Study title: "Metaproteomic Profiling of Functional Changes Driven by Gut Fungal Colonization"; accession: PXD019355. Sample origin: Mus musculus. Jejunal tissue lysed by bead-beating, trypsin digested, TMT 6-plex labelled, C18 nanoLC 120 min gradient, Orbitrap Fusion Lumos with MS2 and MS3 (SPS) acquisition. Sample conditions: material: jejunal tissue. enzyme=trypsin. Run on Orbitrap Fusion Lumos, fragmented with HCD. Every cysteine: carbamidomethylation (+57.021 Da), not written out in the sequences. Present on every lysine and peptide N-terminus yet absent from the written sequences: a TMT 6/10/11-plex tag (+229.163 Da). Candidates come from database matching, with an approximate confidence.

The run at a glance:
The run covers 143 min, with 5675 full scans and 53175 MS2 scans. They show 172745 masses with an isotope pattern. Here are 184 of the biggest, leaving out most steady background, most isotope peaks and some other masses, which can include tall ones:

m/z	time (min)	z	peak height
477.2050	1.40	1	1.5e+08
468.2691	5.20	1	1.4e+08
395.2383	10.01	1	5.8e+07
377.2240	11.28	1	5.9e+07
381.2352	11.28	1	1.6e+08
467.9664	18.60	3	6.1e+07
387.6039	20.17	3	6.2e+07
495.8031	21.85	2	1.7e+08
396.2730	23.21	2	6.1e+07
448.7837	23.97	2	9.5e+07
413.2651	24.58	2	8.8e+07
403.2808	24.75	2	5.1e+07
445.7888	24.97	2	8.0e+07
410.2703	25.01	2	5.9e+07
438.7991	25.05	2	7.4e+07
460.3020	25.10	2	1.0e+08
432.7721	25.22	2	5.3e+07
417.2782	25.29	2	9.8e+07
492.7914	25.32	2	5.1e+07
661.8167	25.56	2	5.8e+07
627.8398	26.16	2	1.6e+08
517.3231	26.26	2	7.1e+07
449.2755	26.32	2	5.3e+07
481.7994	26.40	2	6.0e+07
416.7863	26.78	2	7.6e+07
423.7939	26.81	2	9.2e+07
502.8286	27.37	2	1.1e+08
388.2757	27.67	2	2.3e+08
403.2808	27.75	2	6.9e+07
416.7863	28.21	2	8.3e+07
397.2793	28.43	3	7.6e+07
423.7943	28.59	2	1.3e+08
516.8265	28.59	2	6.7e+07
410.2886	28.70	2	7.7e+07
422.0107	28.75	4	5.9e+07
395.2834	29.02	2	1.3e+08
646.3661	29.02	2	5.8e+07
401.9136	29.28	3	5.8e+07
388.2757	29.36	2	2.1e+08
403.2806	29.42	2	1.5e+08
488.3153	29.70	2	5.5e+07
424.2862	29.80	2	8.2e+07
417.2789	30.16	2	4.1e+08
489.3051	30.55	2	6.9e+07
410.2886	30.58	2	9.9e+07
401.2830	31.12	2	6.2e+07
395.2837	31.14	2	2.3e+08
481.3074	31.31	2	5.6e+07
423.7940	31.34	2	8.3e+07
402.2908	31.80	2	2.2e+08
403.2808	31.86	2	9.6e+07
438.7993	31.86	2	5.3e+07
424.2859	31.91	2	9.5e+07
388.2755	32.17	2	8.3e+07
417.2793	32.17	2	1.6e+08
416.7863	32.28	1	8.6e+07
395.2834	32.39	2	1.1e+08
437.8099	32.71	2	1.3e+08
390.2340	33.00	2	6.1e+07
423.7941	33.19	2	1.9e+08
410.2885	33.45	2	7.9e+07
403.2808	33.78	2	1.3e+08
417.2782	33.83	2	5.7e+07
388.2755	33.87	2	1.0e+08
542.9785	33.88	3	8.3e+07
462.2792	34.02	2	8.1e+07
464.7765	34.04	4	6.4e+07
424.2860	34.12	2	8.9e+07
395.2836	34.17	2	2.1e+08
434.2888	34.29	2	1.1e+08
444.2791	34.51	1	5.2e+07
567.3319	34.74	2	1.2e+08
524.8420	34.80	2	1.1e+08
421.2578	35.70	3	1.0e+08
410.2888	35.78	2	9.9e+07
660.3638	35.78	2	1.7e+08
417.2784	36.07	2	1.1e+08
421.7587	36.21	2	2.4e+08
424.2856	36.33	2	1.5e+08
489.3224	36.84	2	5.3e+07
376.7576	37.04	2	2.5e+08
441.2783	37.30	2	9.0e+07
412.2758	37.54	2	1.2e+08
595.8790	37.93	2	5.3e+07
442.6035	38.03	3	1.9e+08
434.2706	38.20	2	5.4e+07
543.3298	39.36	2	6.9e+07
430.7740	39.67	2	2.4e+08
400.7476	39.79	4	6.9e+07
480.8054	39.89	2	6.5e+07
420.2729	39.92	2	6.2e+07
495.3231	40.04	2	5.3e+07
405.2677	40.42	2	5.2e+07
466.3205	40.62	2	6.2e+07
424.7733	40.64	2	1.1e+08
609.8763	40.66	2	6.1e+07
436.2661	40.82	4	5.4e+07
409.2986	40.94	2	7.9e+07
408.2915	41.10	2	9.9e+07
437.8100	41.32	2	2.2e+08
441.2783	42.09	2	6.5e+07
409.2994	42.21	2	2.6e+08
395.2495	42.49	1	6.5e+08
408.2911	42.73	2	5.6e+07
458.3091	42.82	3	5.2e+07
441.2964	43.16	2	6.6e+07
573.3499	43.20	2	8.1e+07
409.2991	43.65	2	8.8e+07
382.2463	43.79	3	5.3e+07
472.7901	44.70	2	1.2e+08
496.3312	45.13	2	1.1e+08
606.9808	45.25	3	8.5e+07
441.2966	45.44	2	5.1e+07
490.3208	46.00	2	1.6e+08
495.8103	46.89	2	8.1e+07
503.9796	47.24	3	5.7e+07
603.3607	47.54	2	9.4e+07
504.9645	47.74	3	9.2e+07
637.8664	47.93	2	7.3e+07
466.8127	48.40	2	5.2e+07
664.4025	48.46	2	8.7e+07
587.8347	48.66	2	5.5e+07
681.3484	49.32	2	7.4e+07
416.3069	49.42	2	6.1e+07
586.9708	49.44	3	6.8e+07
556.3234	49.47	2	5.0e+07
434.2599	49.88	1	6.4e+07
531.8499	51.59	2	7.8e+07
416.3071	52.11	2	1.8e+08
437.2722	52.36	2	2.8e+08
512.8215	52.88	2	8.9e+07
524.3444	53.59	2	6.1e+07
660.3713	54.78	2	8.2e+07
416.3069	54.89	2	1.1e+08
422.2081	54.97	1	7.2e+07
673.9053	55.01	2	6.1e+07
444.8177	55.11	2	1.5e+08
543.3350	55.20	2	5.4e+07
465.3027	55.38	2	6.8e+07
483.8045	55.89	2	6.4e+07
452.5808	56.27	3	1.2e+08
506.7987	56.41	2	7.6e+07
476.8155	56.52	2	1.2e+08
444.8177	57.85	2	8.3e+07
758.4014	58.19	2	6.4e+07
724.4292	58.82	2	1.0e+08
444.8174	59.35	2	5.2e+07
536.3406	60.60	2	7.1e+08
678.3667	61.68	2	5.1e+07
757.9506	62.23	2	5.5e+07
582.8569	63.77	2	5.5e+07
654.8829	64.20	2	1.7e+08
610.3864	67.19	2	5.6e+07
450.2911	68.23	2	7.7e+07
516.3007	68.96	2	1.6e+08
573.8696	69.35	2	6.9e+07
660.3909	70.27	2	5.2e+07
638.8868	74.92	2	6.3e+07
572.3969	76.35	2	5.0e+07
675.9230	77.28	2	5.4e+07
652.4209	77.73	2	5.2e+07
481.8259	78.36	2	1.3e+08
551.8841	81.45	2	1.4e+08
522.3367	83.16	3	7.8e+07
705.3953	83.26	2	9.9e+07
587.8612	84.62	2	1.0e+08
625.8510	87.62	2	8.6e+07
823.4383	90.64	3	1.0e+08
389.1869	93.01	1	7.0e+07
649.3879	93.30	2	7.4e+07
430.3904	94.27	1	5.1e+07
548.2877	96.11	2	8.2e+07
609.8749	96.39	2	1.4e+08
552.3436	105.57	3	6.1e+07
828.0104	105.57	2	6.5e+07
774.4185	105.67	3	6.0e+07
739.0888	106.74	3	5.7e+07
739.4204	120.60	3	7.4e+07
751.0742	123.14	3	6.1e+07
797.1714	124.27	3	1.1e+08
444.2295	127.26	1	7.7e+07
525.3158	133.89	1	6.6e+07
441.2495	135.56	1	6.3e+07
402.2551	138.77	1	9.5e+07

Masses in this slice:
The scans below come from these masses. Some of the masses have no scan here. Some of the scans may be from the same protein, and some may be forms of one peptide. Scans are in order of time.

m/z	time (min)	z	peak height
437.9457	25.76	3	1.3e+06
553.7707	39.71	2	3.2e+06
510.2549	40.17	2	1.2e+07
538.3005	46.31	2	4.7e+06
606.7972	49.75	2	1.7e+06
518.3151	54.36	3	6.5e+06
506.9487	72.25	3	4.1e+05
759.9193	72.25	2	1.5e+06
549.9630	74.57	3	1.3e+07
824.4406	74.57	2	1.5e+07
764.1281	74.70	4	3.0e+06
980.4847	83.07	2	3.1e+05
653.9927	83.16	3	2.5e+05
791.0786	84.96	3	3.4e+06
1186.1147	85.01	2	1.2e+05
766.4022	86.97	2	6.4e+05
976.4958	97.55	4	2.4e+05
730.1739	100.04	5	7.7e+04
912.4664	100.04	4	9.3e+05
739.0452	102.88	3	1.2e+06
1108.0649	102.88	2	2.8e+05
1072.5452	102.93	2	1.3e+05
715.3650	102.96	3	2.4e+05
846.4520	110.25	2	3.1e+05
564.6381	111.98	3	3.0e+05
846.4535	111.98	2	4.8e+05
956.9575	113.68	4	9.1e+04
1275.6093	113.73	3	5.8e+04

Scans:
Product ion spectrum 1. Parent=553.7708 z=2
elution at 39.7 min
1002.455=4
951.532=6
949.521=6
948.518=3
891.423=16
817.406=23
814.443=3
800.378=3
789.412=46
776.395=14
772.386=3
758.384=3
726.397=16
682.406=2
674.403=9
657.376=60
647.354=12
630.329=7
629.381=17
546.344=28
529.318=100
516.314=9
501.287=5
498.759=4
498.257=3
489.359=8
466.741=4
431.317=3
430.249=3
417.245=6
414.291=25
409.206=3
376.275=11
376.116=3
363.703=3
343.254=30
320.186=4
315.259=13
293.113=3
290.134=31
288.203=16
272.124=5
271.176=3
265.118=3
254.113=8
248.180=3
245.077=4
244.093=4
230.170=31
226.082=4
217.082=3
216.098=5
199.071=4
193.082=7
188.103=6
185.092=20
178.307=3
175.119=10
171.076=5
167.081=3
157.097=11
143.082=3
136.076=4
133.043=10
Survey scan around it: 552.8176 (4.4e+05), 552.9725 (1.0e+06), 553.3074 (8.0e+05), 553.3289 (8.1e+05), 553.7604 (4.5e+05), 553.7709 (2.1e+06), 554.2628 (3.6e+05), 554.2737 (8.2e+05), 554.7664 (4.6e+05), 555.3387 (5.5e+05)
Rank 1: IADQCPSS (99%)
Protein: Fructose-bisphosphate aldolase B (Aldob, Q91Y97)
Fragment ions: 133.04: immonium C(cam); 157.10: internal PS-CO; 167.08: internal PS-H2O; 185.09: internal PS; 193.08: y2; 216.10: internal DQ-CO; 230.17: cleaved tag; 244.09: internal DQ; 272.12: y3-H2O; 290.13: y3; 315.26: a1; 343.25: b1; 414.29: b2; 529.32: b3; 629.38: a4; 657.38: b4; 789.41: a5; 800.38: b5-NH3; 817.41: b5

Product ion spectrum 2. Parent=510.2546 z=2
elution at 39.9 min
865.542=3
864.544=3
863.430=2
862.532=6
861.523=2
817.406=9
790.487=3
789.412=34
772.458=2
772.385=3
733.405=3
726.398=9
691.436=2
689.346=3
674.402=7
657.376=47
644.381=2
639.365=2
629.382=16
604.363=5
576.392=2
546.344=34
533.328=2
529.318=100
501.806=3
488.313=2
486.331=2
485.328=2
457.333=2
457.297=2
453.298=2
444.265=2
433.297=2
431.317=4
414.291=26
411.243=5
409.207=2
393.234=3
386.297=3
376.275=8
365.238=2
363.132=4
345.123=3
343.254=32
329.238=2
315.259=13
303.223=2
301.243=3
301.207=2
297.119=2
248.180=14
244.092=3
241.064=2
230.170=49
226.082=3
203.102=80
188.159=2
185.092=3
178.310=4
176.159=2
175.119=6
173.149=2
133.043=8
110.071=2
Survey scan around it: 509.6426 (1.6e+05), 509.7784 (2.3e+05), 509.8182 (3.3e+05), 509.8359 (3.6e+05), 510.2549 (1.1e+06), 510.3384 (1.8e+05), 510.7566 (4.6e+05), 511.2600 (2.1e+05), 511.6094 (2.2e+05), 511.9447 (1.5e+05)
Compared with scan 1, this peptide measures about 87.03 Da lighter. The peaks in common include scan 1's b1, b2, b3, b4 and b5. Shifted by that mass: that scan's y3 to 203.10 (y2 here).
Rank 1: IADQCPS (90%)
Protein: Fructose-bisphosphate aldolase B (Aldob, Q91Y97)
Fragment ions: 133.04: immonium C(cam); 185.09: y2-H2O; 203.10: y2; 230.17: cleaved tag; 244.09: internal DQ; 315.26: a1; 343.25: b1; 345.12: y3-H2O; 363.13: y3; 386.30: a2; 414.29: b2; 529.32: b3; 629.38: a4; 639.37: b4-H2O; 657.38: b4; 789.41: a5; 817.41: b5

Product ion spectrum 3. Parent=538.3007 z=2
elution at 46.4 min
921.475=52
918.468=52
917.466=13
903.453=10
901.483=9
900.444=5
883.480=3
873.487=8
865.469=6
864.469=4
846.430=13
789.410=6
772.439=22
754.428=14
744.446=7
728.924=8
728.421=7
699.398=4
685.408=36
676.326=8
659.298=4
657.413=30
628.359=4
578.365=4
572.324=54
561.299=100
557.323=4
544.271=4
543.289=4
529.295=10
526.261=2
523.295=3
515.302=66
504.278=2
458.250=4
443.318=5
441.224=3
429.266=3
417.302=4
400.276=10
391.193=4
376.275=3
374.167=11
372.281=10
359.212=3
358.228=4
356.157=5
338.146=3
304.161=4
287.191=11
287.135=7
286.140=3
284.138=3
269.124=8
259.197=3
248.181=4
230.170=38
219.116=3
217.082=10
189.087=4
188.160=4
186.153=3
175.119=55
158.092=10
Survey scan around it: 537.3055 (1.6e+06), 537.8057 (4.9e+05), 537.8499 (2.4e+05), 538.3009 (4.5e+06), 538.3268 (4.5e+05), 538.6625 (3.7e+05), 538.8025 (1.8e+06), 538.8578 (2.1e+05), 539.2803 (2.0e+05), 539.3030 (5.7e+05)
Rank 1: GLDGLSER (99%)
Protein: Fructose-bisphosphate aldolase B (Aldob, Q91Y97) (or a close relative)
Fragment ions: 158.09: y1-NH3; 175.12: y1; 189.09: internal SE-CO; 217.08: internal SE; 230.17: cleaved tag; 259.20: a1; 286.14: internal LDG; 287.14: y2-NH3; 287.19: b1; 304.16: y2; 372.28: a2; 374.17: y3-NH3; 391.19: y3; 400.28: b2; 504.28: y4; 515.30: b3; 529.30: prec-H2O++; 543.29: y5-H2O; 544.27: y5-NH3; 561.30: y5; 572.32: b4; 657.41: a5; 659.30: y6-NH3; 676.33: y6; 685.41: b5; 744.45: a6; 754.43: b6-H2O; 772.44: b6; 789.41: y7; 873.49: a7; 901.48: b7

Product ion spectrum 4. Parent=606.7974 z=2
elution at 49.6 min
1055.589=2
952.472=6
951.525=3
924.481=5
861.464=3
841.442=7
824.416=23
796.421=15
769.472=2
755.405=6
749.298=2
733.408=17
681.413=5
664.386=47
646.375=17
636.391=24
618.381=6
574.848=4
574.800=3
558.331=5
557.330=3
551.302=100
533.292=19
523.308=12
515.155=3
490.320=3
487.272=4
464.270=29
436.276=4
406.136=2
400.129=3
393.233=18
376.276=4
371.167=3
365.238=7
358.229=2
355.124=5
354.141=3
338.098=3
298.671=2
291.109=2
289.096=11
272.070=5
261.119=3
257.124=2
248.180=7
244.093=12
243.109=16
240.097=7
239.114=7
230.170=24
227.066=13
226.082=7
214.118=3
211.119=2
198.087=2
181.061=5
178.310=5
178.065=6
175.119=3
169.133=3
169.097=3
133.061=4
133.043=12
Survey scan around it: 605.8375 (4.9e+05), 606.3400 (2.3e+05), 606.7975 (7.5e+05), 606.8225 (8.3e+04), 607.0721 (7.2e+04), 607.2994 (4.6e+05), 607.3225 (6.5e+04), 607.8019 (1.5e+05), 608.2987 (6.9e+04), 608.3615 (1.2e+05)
Rank 1: YASICQQN (99%)
Protein: Fructose-bisphosphate aldolase B (Aldob, Q91Y97) (or a close relative)
Fragment ions: 133.04: immonium C(cam); 133.06: y1; 230.17: cleaved tag; 243.11: y2-H2O; 244.09: y2-NH3; 257.12: internal QQ; 261.12: y2; 289.10: internal CQ; 365.24: a1; 371.17: y3-H2O; 393.23: b1; 436.28: a2; 464.27: b2; 523.31: a3; 533.29: b3-H2O; 551.30: b3; 636.39: a4; 646.38: b4-H2O; 664.39: b4; 796.42: a5; 824.42: b5; 924.48: a6; 952.47: b6

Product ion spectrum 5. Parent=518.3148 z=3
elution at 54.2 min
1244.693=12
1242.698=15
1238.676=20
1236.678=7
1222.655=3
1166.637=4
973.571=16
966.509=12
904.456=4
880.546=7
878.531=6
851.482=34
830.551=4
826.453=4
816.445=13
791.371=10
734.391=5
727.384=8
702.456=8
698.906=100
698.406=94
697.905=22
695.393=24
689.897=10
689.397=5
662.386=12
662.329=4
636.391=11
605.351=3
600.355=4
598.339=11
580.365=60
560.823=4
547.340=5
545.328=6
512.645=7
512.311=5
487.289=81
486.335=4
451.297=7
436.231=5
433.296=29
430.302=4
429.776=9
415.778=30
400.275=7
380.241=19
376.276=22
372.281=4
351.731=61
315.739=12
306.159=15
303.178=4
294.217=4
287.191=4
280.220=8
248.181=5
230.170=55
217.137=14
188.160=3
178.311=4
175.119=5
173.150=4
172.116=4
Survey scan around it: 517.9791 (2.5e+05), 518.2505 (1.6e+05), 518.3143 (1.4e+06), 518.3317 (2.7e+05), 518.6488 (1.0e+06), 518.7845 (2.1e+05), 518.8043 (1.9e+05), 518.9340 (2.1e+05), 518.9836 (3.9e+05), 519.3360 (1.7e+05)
Rank 1: KDGVDFGK (99%)
Protein: Fructose-bisphosphate aldolase B (Aldob, Q91Y97)
Fragment ions: 230.17: cleaved tag; 294.22: b1++; 351.73: b2++; 376.28: y1; 380.24: b3++; 429.78: b4++; 433.30: y2; 487.29: b5++; 512.31: prec-H2O+++; 512.65: prec-H2O+++ M+1; 560.82: b6++; 580.37: y3; 695.39: y4; 702.46: b2; 851.48: y6; 966.51: y7; 973.57: b5

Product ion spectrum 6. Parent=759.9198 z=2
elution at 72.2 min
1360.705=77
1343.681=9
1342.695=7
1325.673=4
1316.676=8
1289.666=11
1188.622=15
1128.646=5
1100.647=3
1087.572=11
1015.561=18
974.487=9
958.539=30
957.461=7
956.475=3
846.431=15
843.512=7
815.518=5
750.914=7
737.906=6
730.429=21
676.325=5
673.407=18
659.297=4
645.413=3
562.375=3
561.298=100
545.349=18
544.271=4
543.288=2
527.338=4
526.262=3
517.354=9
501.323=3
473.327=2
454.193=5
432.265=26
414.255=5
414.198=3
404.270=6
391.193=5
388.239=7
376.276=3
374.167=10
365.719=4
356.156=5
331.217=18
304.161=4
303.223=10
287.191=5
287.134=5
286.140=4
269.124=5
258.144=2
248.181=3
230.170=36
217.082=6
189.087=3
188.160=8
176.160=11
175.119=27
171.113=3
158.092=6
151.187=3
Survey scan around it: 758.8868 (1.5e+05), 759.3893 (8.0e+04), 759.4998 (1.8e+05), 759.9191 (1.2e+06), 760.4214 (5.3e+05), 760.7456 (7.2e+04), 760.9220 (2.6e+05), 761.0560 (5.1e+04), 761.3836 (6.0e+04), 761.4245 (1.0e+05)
Compared with scan 3, the neutral mass is about 443.24 Da heavier. The peaks in common include scan 3's y1, y2, y3, y5 and y6. Shifted by that mass: that scan's b1 to 730.43 (b5 here), b2 to 843.51 (b6 here), b3 to 958.54 (b7 here), b4 to 1015.56 (b8 here), b5 to 1128.65 (b9 here).
Rank 1: TTIQGLDGLSER (99%)
Protein: Fructose-bisphosphate aldolase B (Aldob, Q91Y97)
Fragment ions: 158.09: y1-NH3; 171.11: internal GL; 175.12: y1; 189.09: internal SE-CO; 217.08: internal SE; 230.17: cleaved tag; 258.14: internal GLS; 286.14: internal GLD; 287.13: y2-NH3; 303.22: a1; 304.16: y2; 331.22: b1; 374.17: y3-NH3; 391.19: y3; 404.27: a2; 414.20: internal QGLD; 414.26: b2-H2O; 432.27: b2; 517.35: a3; 527.34: b3-H2O; 543.29: y5-H2O; 544.27: y5-NH3; 545.35: b3; 561.30: y5; 645.41: a4; 659.30: y6-NH3; 673.41: b4; 676.33: y6; 730.43: b5; 750.91: prec-H2O++; 815.52: a6; 843.51: b6; 846.43: y8; 956.48: y9-H2O; 957.46: y9-NH3; 958.54: b7; 974.49: y9; 1015.56: b8; 1087.57: y10; 1100.65: a9; 1128.65: b9; 1188.62: y11

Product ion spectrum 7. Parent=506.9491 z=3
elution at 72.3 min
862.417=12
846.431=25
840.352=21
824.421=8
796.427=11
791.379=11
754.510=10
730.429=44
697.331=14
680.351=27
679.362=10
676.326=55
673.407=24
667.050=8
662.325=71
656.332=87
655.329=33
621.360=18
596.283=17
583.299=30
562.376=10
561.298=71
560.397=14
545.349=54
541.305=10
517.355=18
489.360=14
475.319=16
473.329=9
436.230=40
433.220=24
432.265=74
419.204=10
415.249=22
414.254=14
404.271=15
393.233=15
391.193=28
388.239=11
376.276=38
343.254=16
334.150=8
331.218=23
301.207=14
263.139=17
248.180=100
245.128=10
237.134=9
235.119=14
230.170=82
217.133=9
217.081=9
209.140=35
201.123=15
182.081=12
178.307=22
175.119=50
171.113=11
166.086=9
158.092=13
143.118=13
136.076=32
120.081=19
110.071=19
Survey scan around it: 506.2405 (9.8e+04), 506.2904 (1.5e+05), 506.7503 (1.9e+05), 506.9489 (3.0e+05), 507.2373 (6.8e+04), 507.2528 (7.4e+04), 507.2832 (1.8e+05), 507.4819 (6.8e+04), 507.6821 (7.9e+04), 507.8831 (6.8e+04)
The same neutral mass as scan 6, in a different charge state and at about the same time. Shared peaks include scan 6's b3, b4, b5, y1, y3, y5, y6 and y8.
Rank 1: TTIQGLDGLSER (99%)
Protein: Fructose-bisphosphate aldolase B (Aldob, Q91Y97)
Fragment ions: 158.09: y1-NH3; 175.12: y1; 230.17: cleaved tag; 331.22: b1; 391.19: y3; 404.27: a2; 414.25: b2-H2O; 432.27: b2; 517.36: a3; 545.35: b3; 561.30: y5; 673.41: b4; 676.33: y6; 730.43: b5; 846.43: y8

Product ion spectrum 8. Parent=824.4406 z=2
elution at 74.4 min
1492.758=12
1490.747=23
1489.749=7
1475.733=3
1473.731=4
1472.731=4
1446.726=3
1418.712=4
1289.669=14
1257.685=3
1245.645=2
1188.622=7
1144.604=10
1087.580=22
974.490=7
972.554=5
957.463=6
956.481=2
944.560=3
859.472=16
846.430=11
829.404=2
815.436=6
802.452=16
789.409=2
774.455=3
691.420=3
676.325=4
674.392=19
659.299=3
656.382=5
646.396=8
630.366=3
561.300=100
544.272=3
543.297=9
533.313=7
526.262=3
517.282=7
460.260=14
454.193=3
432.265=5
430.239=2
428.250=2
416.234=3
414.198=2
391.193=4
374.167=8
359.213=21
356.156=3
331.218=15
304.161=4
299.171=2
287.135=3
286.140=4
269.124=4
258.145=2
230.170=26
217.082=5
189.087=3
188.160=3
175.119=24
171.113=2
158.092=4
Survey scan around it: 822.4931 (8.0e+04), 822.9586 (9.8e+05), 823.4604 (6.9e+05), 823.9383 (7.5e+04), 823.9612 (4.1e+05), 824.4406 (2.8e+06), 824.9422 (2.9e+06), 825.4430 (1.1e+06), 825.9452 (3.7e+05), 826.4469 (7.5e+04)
Against scan 7, this peptide measures about 129.04 Da heavier. The peaks in common include that scan's y1, y3, y6 and y8. Shifted by that mass: that scan's b1 to 460.26 (b2 here), b3 to 674.39 (b4 here), b4 to 802.45 (b5 here), b5 to 859.47 (b6 here).
Rank 1: ETTIQGLDGLSER (99%)
Protein: Fructose-bisphosphate aldolase B (Aldob, Q91Y97)
Fragment ions: 158.09: y1-NH3; 171.11: internal GL; 175.12: y1; 189.09: internal SE-CO; 217.08: internal SE; 230.17: cleaved tag; 258.15: internal GLS; 286.14: internal GLD; 287.14: y2-NH3; 299.17: internal IQG; 304.16: y2; 331.22: a1; 359.21: b1; 374.17: y3-NH3; 391.19: y3; 414.20: internal QGLD; 432.27: a2; 460.26: b2; 533.31: a3; 543.30: b3-H2O; 544.27: y5-NH3; 646.40: a4; 656.38: b4-H2O; 659.30: y6-NH3; 674.39: b4; 676.33: y6; 774.46: a5; 789.41: y7; 802.45: b5; 815.44: prec-H2O++; 829.40: y8-NH3; 846.43: y8; 859.47: b6; 944.56: a7; 956.48: y9-H2O; 957.46: y9-NH3; 972.55: b7; 974.49: y9; 1087.58: b8; 1144.60: b9; 1188.62: y11; 1257.69: b10; 1289.67: y12

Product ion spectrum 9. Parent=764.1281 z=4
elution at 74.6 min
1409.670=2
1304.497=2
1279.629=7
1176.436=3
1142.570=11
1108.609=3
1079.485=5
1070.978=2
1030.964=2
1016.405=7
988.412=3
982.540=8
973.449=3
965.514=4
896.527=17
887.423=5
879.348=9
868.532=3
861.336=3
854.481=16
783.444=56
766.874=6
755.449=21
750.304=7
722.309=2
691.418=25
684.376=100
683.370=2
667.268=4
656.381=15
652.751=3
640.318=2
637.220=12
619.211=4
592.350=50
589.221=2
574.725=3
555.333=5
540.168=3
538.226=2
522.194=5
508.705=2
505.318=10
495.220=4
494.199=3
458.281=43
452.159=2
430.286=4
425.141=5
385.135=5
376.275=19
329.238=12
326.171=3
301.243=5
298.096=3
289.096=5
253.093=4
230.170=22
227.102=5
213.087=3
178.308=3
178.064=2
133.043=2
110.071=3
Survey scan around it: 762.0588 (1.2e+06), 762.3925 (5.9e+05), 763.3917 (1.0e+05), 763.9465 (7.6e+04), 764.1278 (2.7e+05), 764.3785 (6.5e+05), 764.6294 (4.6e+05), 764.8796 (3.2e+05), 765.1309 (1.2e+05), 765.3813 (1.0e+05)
Rank 1: VEPEVLPDGDHDLEHCQYVSEK (99%)
Protein: Fructose-bisphosphate aldolase B (Aldob, Q91Y97)
Fragment ions: 110.07: immonium H; 133.04: immonium C(cam); 213.09: internal PD; 227.10: internal EP; 230.17: cleaved tag; 253.09: internal DH; 289.10: internal CQ; 298.10: internal HC; 301.24: a1; 326.17: internal PEV; 329.24: b1; 376.28: y1; 385.14: internal PDGD; 425.14: internal DGDH; 430.29: a2; 452.16: internal CQY; 458.28: b2; 495.22: internal HDLE; 505.32: y2; 522.19: internal PDGDH; 555.33: b3; 589.22: internal HCQY; 592.35: y3; 637.22: internal PDGDHD; 640.32: y8++; 656.38: a4; 684.38: b4; 691.42: y4; 755.45: a5; 766.87: b12++; 783.44: b5; 854.48: y5; 868.53: a6; 887.42: y12++; 896.53: b6; 965.51: y6-NH3; 973.45: y14++; 982.54: y6; 1030.96: y15++; 1070.98: y16-NH3++; 1079.49: y16++; 1108.61: b8; 1142.57: y7; 1279.63: y8

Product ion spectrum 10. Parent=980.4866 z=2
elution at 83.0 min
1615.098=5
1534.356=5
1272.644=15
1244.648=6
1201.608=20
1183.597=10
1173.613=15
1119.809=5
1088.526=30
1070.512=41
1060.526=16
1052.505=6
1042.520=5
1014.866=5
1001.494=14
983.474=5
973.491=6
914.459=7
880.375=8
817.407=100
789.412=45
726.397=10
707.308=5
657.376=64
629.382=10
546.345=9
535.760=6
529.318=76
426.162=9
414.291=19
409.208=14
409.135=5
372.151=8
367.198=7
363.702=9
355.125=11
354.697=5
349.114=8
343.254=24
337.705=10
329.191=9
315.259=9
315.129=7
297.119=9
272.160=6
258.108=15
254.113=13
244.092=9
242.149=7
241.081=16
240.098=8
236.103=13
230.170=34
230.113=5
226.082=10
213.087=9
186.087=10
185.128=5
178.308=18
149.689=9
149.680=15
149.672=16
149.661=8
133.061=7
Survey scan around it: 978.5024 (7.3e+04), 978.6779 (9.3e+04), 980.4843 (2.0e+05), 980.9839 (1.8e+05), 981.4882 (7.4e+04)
Compared with scan 1, this peptide measures about 853.43 Da heavier. Recurring here: scan 1's b1, b2, b3, b4 and b5.
Rank 1: IADQCPSSLAIQENAN (99%)
Protein: Fructose-bisphosphate aldolase B (Aldob, Q91Y97)
Fragment ions: 133.06: y1; 185.13: internal LA; 186.09: y2-H2O; 230.11: internal QE-CO; 230.17: cleaved tag; 240.10: internal QE-H2O; 242.15: internal IQ; 244.09: internal DQ; 258.11: internal QE; 272.16: internal SLA; 315.13: internal ADQ; 315.26: a1; 343.25: b1; 372.15: internal QEN; 414.29: b2; 529.32: b3; 629.38: a4; 657.38: b4; 789.41: a5; 817.41: b5; 914.46: b6; 973.49: a7; 983.47: b7-H2O; 1001.49: b7; 1060.53: a8; 1070.51: b8-H2O; 1088.53: b8; 1173.61: a9; 1183.60: b9-H2O; 1201.61: b9; 1244.65: a10; 1272.64: b10

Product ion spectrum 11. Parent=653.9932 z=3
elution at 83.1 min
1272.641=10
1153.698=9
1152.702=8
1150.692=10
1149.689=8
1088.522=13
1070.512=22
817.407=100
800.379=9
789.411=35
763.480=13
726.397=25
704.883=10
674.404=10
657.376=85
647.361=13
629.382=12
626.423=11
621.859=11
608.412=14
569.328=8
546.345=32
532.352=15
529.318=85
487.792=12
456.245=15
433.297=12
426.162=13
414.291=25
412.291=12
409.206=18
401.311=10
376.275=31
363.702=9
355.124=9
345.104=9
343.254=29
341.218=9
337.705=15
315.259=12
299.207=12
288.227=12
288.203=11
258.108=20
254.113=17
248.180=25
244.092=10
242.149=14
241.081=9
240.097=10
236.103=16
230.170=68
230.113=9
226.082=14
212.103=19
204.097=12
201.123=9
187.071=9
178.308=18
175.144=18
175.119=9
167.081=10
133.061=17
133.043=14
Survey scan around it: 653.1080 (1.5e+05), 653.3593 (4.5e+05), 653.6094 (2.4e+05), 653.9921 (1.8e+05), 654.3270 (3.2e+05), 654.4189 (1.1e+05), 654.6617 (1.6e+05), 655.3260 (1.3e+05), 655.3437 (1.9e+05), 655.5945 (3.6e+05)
Same neutral mass as scan 10, in a different charge state and at about the same time. Recurring here: scan 10's b1, b2, b3, b4, b5, b8, b10 and y1.
Rank 1: IADQCPSSLAIQENAN (99%)
Protein: Fructose-bisphosphate aldolase B (Aldob, Q91Y97)
Fragment ions: 133.04: immonium C(cam); 133.06: y1; 187.07: y2-NH3; 204.10: y2; 230.17: cleaved tag; 315.26: a1; 343.25: b1; 414.29: b2; 456.25: internal PSSLA; 529.32: b3; 569.33: internal PSSLAI; 629.38: a4; 657.38: b4; 789.41: a5; 800.38: b5-NH3; 817.41: b5; 1070.51: b8-H2O; 1088.52: b8; 1272.64: b10

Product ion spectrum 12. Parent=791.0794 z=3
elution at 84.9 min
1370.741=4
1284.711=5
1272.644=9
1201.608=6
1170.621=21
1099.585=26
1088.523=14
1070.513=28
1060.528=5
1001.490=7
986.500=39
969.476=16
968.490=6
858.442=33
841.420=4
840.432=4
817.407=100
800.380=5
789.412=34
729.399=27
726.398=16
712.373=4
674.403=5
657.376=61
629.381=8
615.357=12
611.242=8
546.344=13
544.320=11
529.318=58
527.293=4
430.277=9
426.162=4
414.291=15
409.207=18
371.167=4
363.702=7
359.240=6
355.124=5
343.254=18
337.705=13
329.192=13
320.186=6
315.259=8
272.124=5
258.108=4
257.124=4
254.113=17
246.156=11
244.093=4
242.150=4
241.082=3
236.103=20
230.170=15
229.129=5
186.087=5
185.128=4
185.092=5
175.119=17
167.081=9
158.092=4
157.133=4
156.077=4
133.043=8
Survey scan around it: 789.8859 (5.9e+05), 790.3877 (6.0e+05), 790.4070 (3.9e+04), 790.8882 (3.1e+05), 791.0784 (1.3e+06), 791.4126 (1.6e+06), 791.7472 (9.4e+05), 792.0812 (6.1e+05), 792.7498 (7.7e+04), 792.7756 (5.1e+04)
Against scan 10, the neutral mass is about 411.26 Da heavier. The peaks in common include that scan's b2, b3, b4, b5, b7, b8, b9 and b10. Shifted by that mass: scan 10's y1 to 544.32 (y5 here).
Rank 1: IADQCPSSLAIQENANALAR (99%)
Protein: Fructose-bisphosphate aldolase B (Aldob, Q91Y97)
Fragment ions: 133.04: immonium C(cam); 157.13: internal LA-CO; 158.09: y1-NH3; 167.08: internal PS-H2O; 175.12: y1; 185.09: internal PS; 185.13: internal LA; 186.09: internal NA; 229.13: y2-NH3; 230.17: cleaved tag; 242.15: internal IQ; 244.09: internal DQ; 246.16: y2; 254.11: internal PSS-H2O; 257.12: internal ANA; 258.11: internal QE; 272.12: internal PSS; 315.26: a1; 343.25: b1; 359.24: y3; 371.17: internal NANA; 414.29: b2; 430.28: y4; 527.29: y5-NH3; 529.32: b3; 544.32: y5; 615.36: y6; 629.38: a4; 657.38: b4; 712.37: y7-NH3; 729.40: y7; 789.41: a5; 800.38: b5-NH3; 817.41: b5; 840.43: y8-H2O; 841.42: y8-NH3; 858.44: y8; 968.49: y9-H2O; 969.48: y9-NH3; 986.50: y9; 1001.49: b7; 1060.53: a8; 1070.51: b8-H2O; 1088.52: b8; 1099.59: y10; 1170.62: y11; 1201.61: b9; 1272.64: b10; 1370.74: y13

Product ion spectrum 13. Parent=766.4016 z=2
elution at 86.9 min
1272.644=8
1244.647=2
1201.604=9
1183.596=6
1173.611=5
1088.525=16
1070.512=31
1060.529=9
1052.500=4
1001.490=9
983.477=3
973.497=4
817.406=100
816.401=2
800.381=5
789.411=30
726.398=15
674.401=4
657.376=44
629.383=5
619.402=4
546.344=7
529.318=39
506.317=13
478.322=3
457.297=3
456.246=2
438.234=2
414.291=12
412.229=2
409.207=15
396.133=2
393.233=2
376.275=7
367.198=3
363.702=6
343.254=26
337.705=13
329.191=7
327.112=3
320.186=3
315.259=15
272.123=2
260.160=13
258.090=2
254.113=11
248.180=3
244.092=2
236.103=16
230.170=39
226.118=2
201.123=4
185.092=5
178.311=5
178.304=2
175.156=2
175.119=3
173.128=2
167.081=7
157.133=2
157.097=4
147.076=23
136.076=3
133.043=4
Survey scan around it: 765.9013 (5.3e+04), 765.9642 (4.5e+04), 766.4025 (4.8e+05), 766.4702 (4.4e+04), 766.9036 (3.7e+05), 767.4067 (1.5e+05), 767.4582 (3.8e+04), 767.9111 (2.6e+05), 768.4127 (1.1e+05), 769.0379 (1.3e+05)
Against scan 1, the neutral mass is about 425.26 Da heavier. The peaks in common include scan 1's b1, b2, b3, b4 and b5.
Rank 1: IADQCPSSLAIQ (99%)
Protein: Fructose-bisphosphate aldolase B (Aldob, Q91Y97)
Fragment ions: 133.04: immonium C(cam); 147.08: y1; 157.10: internal PS-CO; 167.08: internal PS-H2O; 173.13: internal SL-CO; 185.09: internal PS; 201.12: internal SL; 230.17: cleaved tag; 244.09: internal DQ; 254.11: internal PSS-H2O; 258.09: internal CP; 260.16: y2; 272.12: internal PSS; 315.26: a1; 343.25: b1; 414.29: b2; 456.25: internal PSSLA; 529.32: b3; 629.38: a4; 657.38: b4; 789.41: a5; 800.38: b5-NH3; 817.41: b5; 973.50: a7; 983.48: b7-H2O; 1001.49: b7; 1060.53: a8; 1070.51: b8-H2O; 1088.53: b8; 1173.61: a9; 1183.60: b9-H2O; 1201.60: b9; 1244.65: a10; 1272.64: b10

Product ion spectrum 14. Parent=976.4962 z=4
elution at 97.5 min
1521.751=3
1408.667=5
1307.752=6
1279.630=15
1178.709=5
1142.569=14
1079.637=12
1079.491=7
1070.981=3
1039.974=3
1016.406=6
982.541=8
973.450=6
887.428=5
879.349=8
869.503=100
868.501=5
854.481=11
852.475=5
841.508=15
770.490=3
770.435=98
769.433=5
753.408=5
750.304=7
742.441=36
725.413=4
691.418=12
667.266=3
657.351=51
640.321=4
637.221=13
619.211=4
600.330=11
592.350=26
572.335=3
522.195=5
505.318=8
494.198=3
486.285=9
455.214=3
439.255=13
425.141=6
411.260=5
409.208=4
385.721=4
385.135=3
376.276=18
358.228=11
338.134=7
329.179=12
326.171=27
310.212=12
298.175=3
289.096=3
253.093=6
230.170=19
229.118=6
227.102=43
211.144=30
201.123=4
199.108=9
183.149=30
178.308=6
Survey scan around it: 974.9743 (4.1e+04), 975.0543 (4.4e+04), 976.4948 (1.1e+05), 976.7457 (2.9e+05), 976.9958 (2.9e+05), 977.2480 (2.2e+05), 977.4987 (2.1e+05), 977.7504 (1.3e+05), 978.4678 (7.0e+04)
Compared with scan 9, the neutral mass is about 849.47 Da heavier. The peaks in common include that scan's y5, y6, y7, y8, y8++, y12++, y14++ and y16++. Shifted by that mass: that scan's b1 to 1178.71 (b9 here), b2 to 1307.75 (b10 here).
Rank 1: QQNGLVPIVEPEVLPDGDHDLEHCQYVSEK (99%)
Protein: Fructose-bisphosphate aldolase B (Aldob, Q91Y97)
Fragment ions: 183.15: internal PI-CO; 199.11: internal EP-CO; 201.12: internal VE-CO; 211.14: internal PI; 227.10: internal EP; 229.12: internal VE; 230.17: cleaved tag; 253.09: internal DH; 289.10: internal CQ; 310.21: internal LVP; 326.17: internal VEP; 358.23: b1; 376.28: y1; 385.14: internal PDGD; 425.14: internal DGDH; 439.26: internal PIVE; 455.21: internal VEPE; 486.29: b2; 505.32: y2; 522.20: internal PDGDH; 572.34: a3; 592.35: y3; 600.33: b3; 637.22: internal PDGDHD; 640.32: y8++; 657.35: b4; 691.42: y4; 742.44: a5; 753.41: b5-NH3; 770.44: b5; 841.51: a6; 852.48: b6-NH3; 854.48: y5; 869.50: b6; 887.43: y12++; 973.45: y14++; 982.54: y6; 1070.98: y16-NH3++; 1079.49: y16++; 1079.64: b8; 1142.57: y7; 1178.71: b9; 1279.63: y8; 1307.75: b10; 1408.67: y9; 1521.75: y10

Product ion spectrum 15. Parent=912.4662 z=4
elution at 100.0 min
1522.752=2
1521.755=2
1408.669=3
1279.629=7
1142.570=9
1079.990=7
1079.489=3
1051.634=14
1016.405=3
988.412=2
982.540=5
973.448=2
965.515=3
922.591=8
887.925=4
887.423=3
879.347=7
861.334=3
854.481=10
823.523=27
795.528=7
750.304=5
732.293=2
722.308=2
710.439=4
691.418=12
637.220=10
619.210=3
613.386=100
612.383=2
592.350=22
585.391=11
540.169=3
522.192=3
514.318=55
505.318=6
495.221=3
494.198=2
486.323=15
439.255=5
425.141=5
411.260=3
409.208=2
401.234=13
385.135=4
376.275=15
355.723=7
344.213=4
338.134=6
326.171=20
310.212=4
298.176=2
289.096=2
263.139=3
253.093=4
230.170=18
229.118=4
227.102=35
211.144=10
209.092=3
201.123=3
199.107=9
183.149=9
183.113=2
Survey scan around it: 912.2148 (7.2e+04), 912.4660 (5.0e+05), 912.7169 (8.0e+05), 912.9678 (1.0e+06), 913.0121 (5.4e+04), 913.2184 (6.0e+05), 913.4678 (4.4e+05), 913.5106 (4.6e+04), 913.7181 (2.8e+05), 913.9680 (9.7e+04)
Relative to scan 14, this peptide measures about 256.12 Da lighter. Shared peaks include that scan's y6, y7, y8, y9, y10, y12++, y14++ and y16++. Shifted by that mass: that scan's b3 to 344.21 (b1 here), b4 to 401.23 (b2 here), b5 to 514.32 (b3 here), b6 to 613.39 (b4 here), b8 to 823.52 (b6 here).
Rank 1: NGLVPIVEPEVLPDGDHDLEHCQYVSEK (99%)
Protein: Fructose-bisphosphate aldolase B (Aldob, Q91Y97)
Fragment ions: 183.15: internal PI-CO; 199.11: internal EP-CO; 201.12: internal VE-CO; 209.09: internal EP-H2O; 211.14: internal PI; 227.10: internal EP; 229.12: internal VE; 230.17: cleaved tag; 253.09: internal DH; 263.14: internal YV; 289.10: internal CQ; 310.21: internal LVP; 326.17: internal VEP; 344.21: b1; 376.28: y1; 385.14: internal PDGD; 401.23: b2; 425.14: internal DGDH; 439.26: internal PIVE; 486.32: a3; 495.22: internal HDLE; 505.32: y2; 514.32: b3; 522.19: internal PDGDH; 585.39: a4; 592.35: y3; 613.39: b4; 637.22: internal PDGDHD; 691.42: y4; 710.44: b5; 795.53: a6; 823.52: b6; 854.48: y5; 887.42: y12++; 887.93: y12++ M+1; 922.59: b7; 965.52: y6-NH3; 973.45: y14++; 982.54: y6; 1051.63: b8; 1079.49: y16++; 1079.99: y16++ M+1; 1142.57: y7; 1279.63: y8; 1408.67: y9; 1521.76: y10; 1522.75: y10 M+1

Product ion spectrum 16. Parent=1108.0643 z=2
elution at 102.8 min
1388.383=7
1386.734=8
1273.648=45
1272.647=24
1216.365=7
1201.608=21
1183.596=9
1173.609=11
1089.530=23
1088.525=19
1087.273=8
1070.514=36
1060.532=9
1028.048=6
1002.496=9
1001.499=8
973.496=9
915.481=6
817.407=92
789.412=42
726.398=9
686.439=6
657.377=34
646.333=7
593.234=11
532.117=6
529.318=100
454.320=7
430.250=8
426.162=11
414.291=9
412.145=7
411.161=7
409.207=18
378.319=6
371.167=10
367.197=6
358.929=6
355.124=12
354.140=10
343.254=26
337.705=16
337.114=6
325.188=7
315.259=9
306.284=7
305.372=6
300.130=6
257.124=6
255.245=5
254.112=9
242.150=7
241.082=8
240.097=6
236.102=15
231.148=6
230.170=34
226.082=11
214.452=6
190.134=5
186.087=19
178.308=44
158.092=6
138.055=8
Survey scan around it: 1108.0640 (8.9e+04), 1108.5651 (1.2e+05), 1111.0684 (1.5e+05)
Compared with scan 12, the neutral mass is about 156.10 Da lighter. Shared peaks include that scan's b2, b3, b4, b5, b7, b8, b9 and b10.
Rank 1: IADQCPSSLAIQENANALA (99%)
Protein: Fructose-bisphosphate aldolase B (Aldob, Q91Y97)
Fragment ions: 158.09: internal NA-CO; 186.09: internal NA; 230.17: cleaved tag; 242.15: internal IQ; 257.12: internal ANA; 300.13: internal NAN; 315.26: a1; 343.25: b1; 371.17: internal NANA; 414.29: b2; 529.32: b3; 657.38: b4; 789.41: a5; 817.41: b5; 973.50: a7; 1001.50: b7; 1002.50: b7 M+1; 1060.53: a8; 1070.51: b8-H2O; 1088.53: b8; 1089.53: b8 M+1; 1173.61: a9; 1183.60: b9-H2O; 1201.61: b9; 1272.65: b10

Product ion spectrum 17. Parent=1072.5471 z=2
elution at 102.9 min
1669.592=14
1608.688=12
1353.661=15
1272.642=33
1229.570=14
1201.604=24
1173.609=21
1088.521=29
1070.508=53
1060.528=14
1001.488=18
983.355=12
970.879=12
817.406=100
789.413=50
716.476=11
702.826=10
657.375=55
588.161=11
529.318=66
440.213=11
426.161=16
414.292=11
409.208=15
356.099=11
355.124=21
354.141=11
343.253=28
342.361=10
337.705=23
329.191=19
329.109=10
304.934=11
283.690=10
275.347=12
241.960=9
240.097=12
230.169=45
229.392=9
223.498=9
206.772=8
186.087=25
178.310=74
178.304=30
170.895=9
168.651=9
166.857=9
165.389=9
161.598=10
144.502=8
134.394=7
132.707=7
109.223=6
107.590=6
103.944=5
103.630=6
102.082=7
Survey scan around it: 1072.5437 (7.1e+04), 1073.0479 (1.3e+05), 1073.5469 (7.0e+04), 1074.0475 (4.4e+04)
Relative to scan 16, this peptide measures about 71.03 Da lighter. Recurring here: that scan's b2, b3, b4, b5, b7, b8, b9 and b10.
Rank 1: IADQCPSSLAIQENANAL (99%)
Protein: Fructose-bisphosphate aldolase B (Aldob, Q91Y97)
Fragment ions: 230.17: cleaved tag; 343.25: b1; 414.29: b2; 529.32: b3; 657.38: b4; 789.41: a5; 817.41: b5; 1001.49: b7; 1060.53: a8; 1070.51: b8-H2O; 1088.52: b8; 1173.61: a9; 1201.60: b9; 1272.64: b10

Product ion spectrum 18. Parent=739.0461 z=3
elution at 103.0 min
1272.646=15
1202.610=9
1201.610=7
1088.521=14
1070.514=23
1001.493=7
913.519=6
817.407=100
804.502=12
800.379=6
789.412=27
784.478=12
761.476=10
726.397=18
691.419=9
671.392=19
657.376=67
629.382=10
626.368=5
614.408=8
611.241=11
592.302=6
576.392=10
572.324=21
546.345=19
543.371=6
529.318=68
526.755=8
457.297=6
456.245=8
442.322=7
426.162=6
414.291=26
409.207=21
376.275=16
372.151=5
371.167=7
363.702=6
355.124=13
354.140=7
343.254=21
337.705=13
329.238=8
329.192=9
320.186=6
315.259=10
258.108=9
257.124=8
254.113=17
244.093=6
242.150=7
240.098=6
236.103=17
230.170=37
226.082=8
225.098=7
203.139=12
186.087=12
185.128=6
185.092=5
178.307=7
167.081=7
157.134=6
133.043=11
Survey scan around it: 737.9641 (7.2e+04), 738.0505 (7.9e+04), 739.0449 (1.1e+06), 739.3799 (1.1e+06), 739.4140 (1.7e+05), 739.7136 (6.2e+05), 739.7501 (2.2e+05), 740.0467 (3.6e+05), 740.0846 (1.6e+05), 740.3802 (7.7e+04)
The same neutral mass as scan 16, at another charge and at about the same time. Shared peaks include that scan's b2, b3, b4, b5, b7, b8, b9 and b10.
Rank 1: IADQCPSSLAIQENANALA (99%)
Protein: Fructose-bisphosphate aldolase B (Aldob, Q91Y97)
Fragment ions: 133.04: immonium C(cam); 167.08: internal PS-H2O; 185.09: internal PS; 185.13: y2-H2O; 186.09: internal NA; 203.14: y2; 230.17: cleaved tag; 240.10: internal QE-H2O; 242.15: internal IQ; 244.09: internal DQ; 257.12: internal ANA; 258.11: internal QE; 315.26: a1; 343.25: b1; 354.14: internal QEN-H2O; 371.17: internal NANA; 372.15: internal QEN; 414.29: b2; 456.25: internal PSSLA; 529.32: b3; 629.38: a4; 657.38: b4; 789.41: a5; 800.38: b5-NH3; 817.41: b5; 1001.49: b7; 1070.51: b8-H2O; 1088.52: b8; 1201.61: b9; 1202.61: b9 M+1; 1272.65: b10

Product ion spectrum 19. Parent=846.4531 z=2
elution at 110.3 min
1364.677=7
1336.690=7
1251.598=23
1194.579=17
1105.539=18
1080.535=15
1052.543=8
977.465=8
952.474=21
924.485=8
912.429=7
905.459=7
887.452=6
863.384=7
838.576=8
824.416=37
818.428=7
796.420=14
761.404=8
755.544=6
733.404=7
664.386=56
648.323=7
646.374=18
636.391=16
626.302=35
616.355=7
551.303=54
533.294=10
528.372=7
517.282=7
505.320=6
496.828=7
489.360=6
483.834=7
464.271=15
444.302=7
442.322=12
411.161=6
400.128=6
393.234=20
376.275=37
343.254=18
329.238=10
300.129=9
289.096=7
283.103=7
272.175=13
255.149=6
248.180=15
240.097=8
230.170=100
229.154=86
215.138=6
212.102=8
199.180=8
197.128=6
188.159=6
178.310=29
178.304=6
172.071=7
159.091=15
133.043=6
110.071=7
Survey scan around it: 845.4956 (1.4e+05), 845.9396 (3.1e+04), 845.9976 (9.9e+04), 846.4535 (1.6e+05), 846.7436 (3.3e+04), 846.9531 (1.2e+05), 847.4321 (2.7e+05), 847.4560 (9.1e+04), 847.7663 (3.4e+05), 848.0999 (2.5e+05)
Rank 1: YASICQQNGIVPI (50%); YASICQQNGLVPI (50%)
Protein: Fructose-bisphosphate aldolase B (Aldob, Q91Y97) (or a close relative)
Fragment ions under the best match: 133.04: immonium C(cam); 229.15: y2; 230.17: cleaved tag; 300.13: internal QNG; 393.23: b1; 464.27: b2; 533.29: b3-H2O; 551.30: b3; 636.39: a4; 646.37: b4-H2O; 664.39: b4; 796.42: a5; 824.42: b5; 924.49: a6; 952.47: b6; 1052.54: a7; 1080.54: b7; 1194.58: b8; 1251.60: b9; 1336.69: a10; 1364.68: b10

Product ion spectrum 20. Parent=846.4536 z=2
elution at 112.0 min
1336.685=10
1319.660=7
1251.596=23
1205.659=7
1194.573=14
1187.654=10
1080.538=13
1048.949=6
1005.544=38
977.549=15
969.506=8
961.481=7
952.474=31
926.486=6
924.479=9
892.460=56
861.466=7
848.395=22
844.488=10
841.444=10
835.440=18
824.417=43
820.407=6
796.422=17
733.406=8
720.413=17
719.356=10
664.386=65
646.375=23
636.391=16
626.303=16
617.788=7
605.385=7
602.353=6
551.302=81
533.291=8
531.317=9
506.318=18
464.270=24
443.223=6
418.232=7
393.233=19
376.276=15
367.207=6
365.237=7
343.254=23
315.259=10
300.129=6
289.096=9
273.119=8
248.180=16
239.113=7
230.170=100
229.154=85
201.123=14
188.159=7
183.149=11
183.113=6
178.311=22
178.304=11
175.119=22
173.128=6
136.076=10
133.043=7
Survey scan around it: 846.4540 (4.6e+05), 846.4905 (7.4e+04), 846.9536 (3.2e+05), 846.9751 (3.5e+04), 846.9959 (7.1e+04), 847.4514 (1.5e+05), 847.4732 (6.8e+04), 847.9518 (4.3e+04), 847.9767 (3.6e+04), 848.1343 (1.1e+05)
Rank 1: YASICQQNGIVPI (50%); YASICQQNGLVPI (50%)
Protein: Fructose-bisphosphate aldolase B (Aldob, Q91Y97) (or a close relative)
Fragment ions under the best match: 133.04: immonium C(cam); 136.08: immonium Y; 229.15: y2; 230.17: cleaved tag; 300.13: internal QNG; 365.24: a1; 393.23: b1; 464.27: b2; 533.29: b3-H2O; 551.30: b3; 636.39: a4; 646.38: b4-H2O; 664.39: b4; 796.42: a5; 824.42: b5; 924.48: a6; 952.47: b6; 1080.54: b7; 1194.57: b8; 1251.60: b9

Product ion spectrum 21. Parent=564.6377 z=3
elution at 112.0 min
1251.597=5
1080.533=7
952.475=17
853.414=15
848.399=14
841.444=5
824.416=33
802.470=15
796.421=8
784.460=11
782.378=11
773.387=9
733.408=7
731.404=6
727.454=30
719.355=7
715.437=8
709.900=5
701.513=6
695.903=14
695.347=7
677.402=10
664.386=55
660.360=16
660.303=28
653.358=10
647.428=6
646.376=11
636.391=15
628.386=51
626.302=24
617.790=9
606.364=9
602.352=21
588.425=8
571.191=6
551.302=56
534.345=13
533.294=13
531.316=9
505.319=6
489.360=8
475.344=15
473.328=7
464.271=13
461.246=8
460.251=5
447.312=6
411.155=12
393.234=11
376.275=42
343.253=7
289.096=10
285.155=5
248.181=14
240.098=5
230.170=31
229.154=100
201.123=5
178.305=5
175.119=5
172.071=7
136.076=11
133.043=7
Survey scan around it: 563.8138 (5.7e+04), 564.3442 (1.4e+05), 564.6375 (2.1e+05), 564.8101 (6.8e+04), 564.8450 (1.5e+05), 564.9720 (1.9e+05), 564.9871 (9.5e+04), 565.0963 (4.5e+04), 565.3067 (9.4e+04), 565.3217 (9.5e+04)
Rank 1: YASICQQNGIVPI (50%); YASICQQNGLVPI (50%)
Protein: Fructose-bisphosphate aldolase B (Aldob, Q91Y97) (or a close relative)
Fragment ions under the best match: 133.04: immonium C(cam); 136.08: immonium Y; 229.15: y2; 230.17: cleaved tag; 285.16: internal NGI; 393.23: b1; 464.27: b2; 533.29: b3-H2O; 551.30: b3; 636.39: a4; 646.38: b4-H2O; 664.39: b4; 796.42: a5; 824.42: b5; 952.48: b6; 1080.53: b7; 1251.60: b9

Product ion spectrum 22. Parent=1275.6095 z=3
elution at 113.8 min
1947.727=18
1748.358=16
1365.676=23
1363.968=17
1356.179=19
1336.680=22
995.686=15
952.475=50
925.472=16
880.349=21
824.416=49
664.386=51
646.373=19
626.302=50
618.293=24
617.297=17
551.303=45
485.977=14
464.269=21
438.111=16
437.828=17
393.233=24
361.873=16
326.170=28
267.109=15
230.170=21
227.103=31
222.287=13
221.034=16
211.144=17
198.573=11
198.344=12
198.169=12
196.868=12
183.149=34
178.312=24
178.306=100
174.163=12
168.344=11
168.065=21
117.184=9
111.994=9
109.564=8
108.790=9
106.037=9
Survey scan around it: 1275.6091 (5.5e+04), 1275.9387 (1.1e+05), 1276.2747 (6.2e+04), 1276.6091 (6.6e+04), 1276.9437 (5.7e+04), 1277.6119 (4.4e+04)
Against scan 4, this peptide measures about 2612.23 Da heavier. Shared peaks include that scan's b1, b2, b3, b4, b5 and b6.
Rank 1: YASICQQNGLVPIVEPEVLPDGDHDLEHCQY (60%)
Protein: Fructose-bisphosphate aldolase B (Aldob, Q91Y97), if the peptide is right
Fragment ions: 230.17: cleaved tag; 326.17: internal VEP; 393.23: b1; 464.27: b2; 551.30: b3; 646.37: b4-H2O; 664.39: b4; 824.42: b5; 952.48: b6

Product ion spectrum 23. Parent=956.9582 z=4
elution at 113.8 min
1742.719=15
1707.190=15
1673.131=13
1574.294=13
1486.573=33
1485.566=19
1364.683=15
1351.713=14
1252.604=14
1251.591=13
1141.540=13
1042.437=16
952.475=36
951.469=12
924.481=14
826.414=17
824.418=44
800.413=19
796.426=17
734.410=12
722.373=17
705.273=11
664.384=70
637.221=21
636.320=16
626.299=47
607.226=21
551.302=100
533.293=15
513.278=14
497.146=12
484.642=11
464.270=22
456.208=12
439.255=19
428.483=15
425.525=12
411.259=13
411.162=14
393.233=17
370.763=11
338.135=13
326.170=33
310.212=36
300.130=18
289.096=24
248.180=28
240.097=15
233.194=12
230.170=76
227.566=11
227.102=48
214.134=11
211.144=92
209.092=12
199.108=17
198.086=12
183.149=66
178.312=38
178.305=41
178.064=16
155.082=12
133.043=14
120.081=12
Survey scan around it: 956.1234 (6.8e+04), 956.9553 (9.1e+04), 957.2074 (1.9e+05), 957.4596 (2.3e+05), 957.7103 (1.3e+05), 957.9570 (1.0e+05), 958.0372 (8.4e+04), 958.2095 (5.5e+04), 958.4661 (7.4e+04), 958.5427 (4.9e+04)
Relative to scan 4, the neutral mass is about 2612.22 Da heavier. The peaks in common include that scan's b1, b2, b3, b4, b5 and b6.
Rank 1: YASICQQNGLVPIVEPEVLPDGDHDLEHCQY (90%)
Protein: Fructose-bisphosphate aldolase B (Aldob, Q91Y97)
Fragment ions: 133.04: immonium C(cam); 230.17: cleaved tag; 300.13: internal QNG; 310.21: internal LVP; 326.17: internal VEP; 393.23: b1; 439.26: internal PIVE; 464.27: b2; 533.29: b3-H2O; 551.30: b3; 607.23: y4; 637.22: internal PDGDHD; 664.38: b4; 796.43: a5; 824.42: b5; 924.48: a6; 952.48: b6; 1251.59: b9; 1252.60: b9 M+1; 1364.68: b10; 1485.57: y12; 1486.57: y12 M+1

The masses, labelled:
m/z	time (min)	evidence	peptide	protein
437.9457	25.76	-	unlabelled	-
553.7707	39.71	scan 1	IADQCPSS	Aldob
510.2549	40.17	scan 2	IADQCPS	Aldob
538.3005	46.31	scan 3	GLDGLSER	Aldob (or a close relative)
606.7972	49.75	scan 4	YASICQQN	Aldob (or a close relative)
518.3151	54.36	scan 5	KDGVDFGK	Aldob
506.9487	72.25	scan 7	TTIQGLDGLSER	Aldob
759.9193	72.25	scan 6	TTIQGLDGLSER	Aldob
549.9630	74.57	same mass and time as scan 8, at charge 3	ETTIQGLDGLSER	Aldob
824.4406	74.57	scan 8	ETTIQGLDGLSER	Aldob
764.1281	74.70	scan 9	VEPEVLPDGDHDLEHCQYVSEK	Aldob
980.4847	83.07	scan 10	IADQCPSSLAIQENAN	Aldob
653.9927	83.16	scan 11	IADQCPSSLAIQENAN	Aldob
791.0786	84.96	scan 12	IADQCPSSLAIQENANALAR	Aldob
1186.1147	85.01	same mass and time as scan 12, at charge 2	IADQCPSSLAIQENANALAR	Aldob
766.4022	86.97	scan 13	IADQCPSSLAIQ	Aldob
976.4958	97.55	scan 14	QQNGLVPIVEPEVLPDGDHDLEHCQYVSEK	Aldob
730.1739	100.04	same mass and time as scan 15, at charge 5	NGLVPIVEPEVLPDGDHDLEHCQYVSEK	Aldob
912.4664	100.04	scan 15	NGLVPIVEPEVLPDGDHDLEHCQYVSEK	Aldob
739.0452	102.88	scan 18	IADQCPSSLAIQENANALA	Aldob
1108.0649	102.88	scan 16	IADQCPSSLAIQENANALA	Aldob
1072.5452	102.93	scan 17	IADQCPSSLAIQENANAL	Aldob
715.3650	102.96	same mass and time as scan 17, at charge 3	IADQCPSSLAIQENANAL	Aldob
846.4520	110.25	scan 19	YASICQQNGIVPI (I or L uncertain)	Aldob (or a close relative)
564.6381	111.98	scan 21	YASICQQNGIVPI (I or L uncertain)	Aldob (or a close relative)
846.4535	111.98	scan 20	YASICQQNGIVPI (I or L uncertain)	Aldob (or a close relative)
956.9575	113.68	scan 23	YASICQQNGLVPIVEPEVLPDGDHDLEHCQY	Aldob
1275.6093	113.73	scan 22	YASICQQNGLVPIVEPEVLPDGDHDLEHCQY (uncertain)	Aldob, if the peptide is right

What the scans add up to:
- Scans 1, 2, 3, 4, 5, 6, 7, 8, 9, 10, 11, 12, 13, 14, 15, 16, 17, 18, 19, 20, 21 and 23: 17 peptides of Fructose-bisphosphate aldolase B (Aldob, Q91Y97). These scans cover residues 122-134, 140-147 and 154-208 of its 364 residues. 3 of the peptides could also come from a close relative. Scan 22 may belong here too.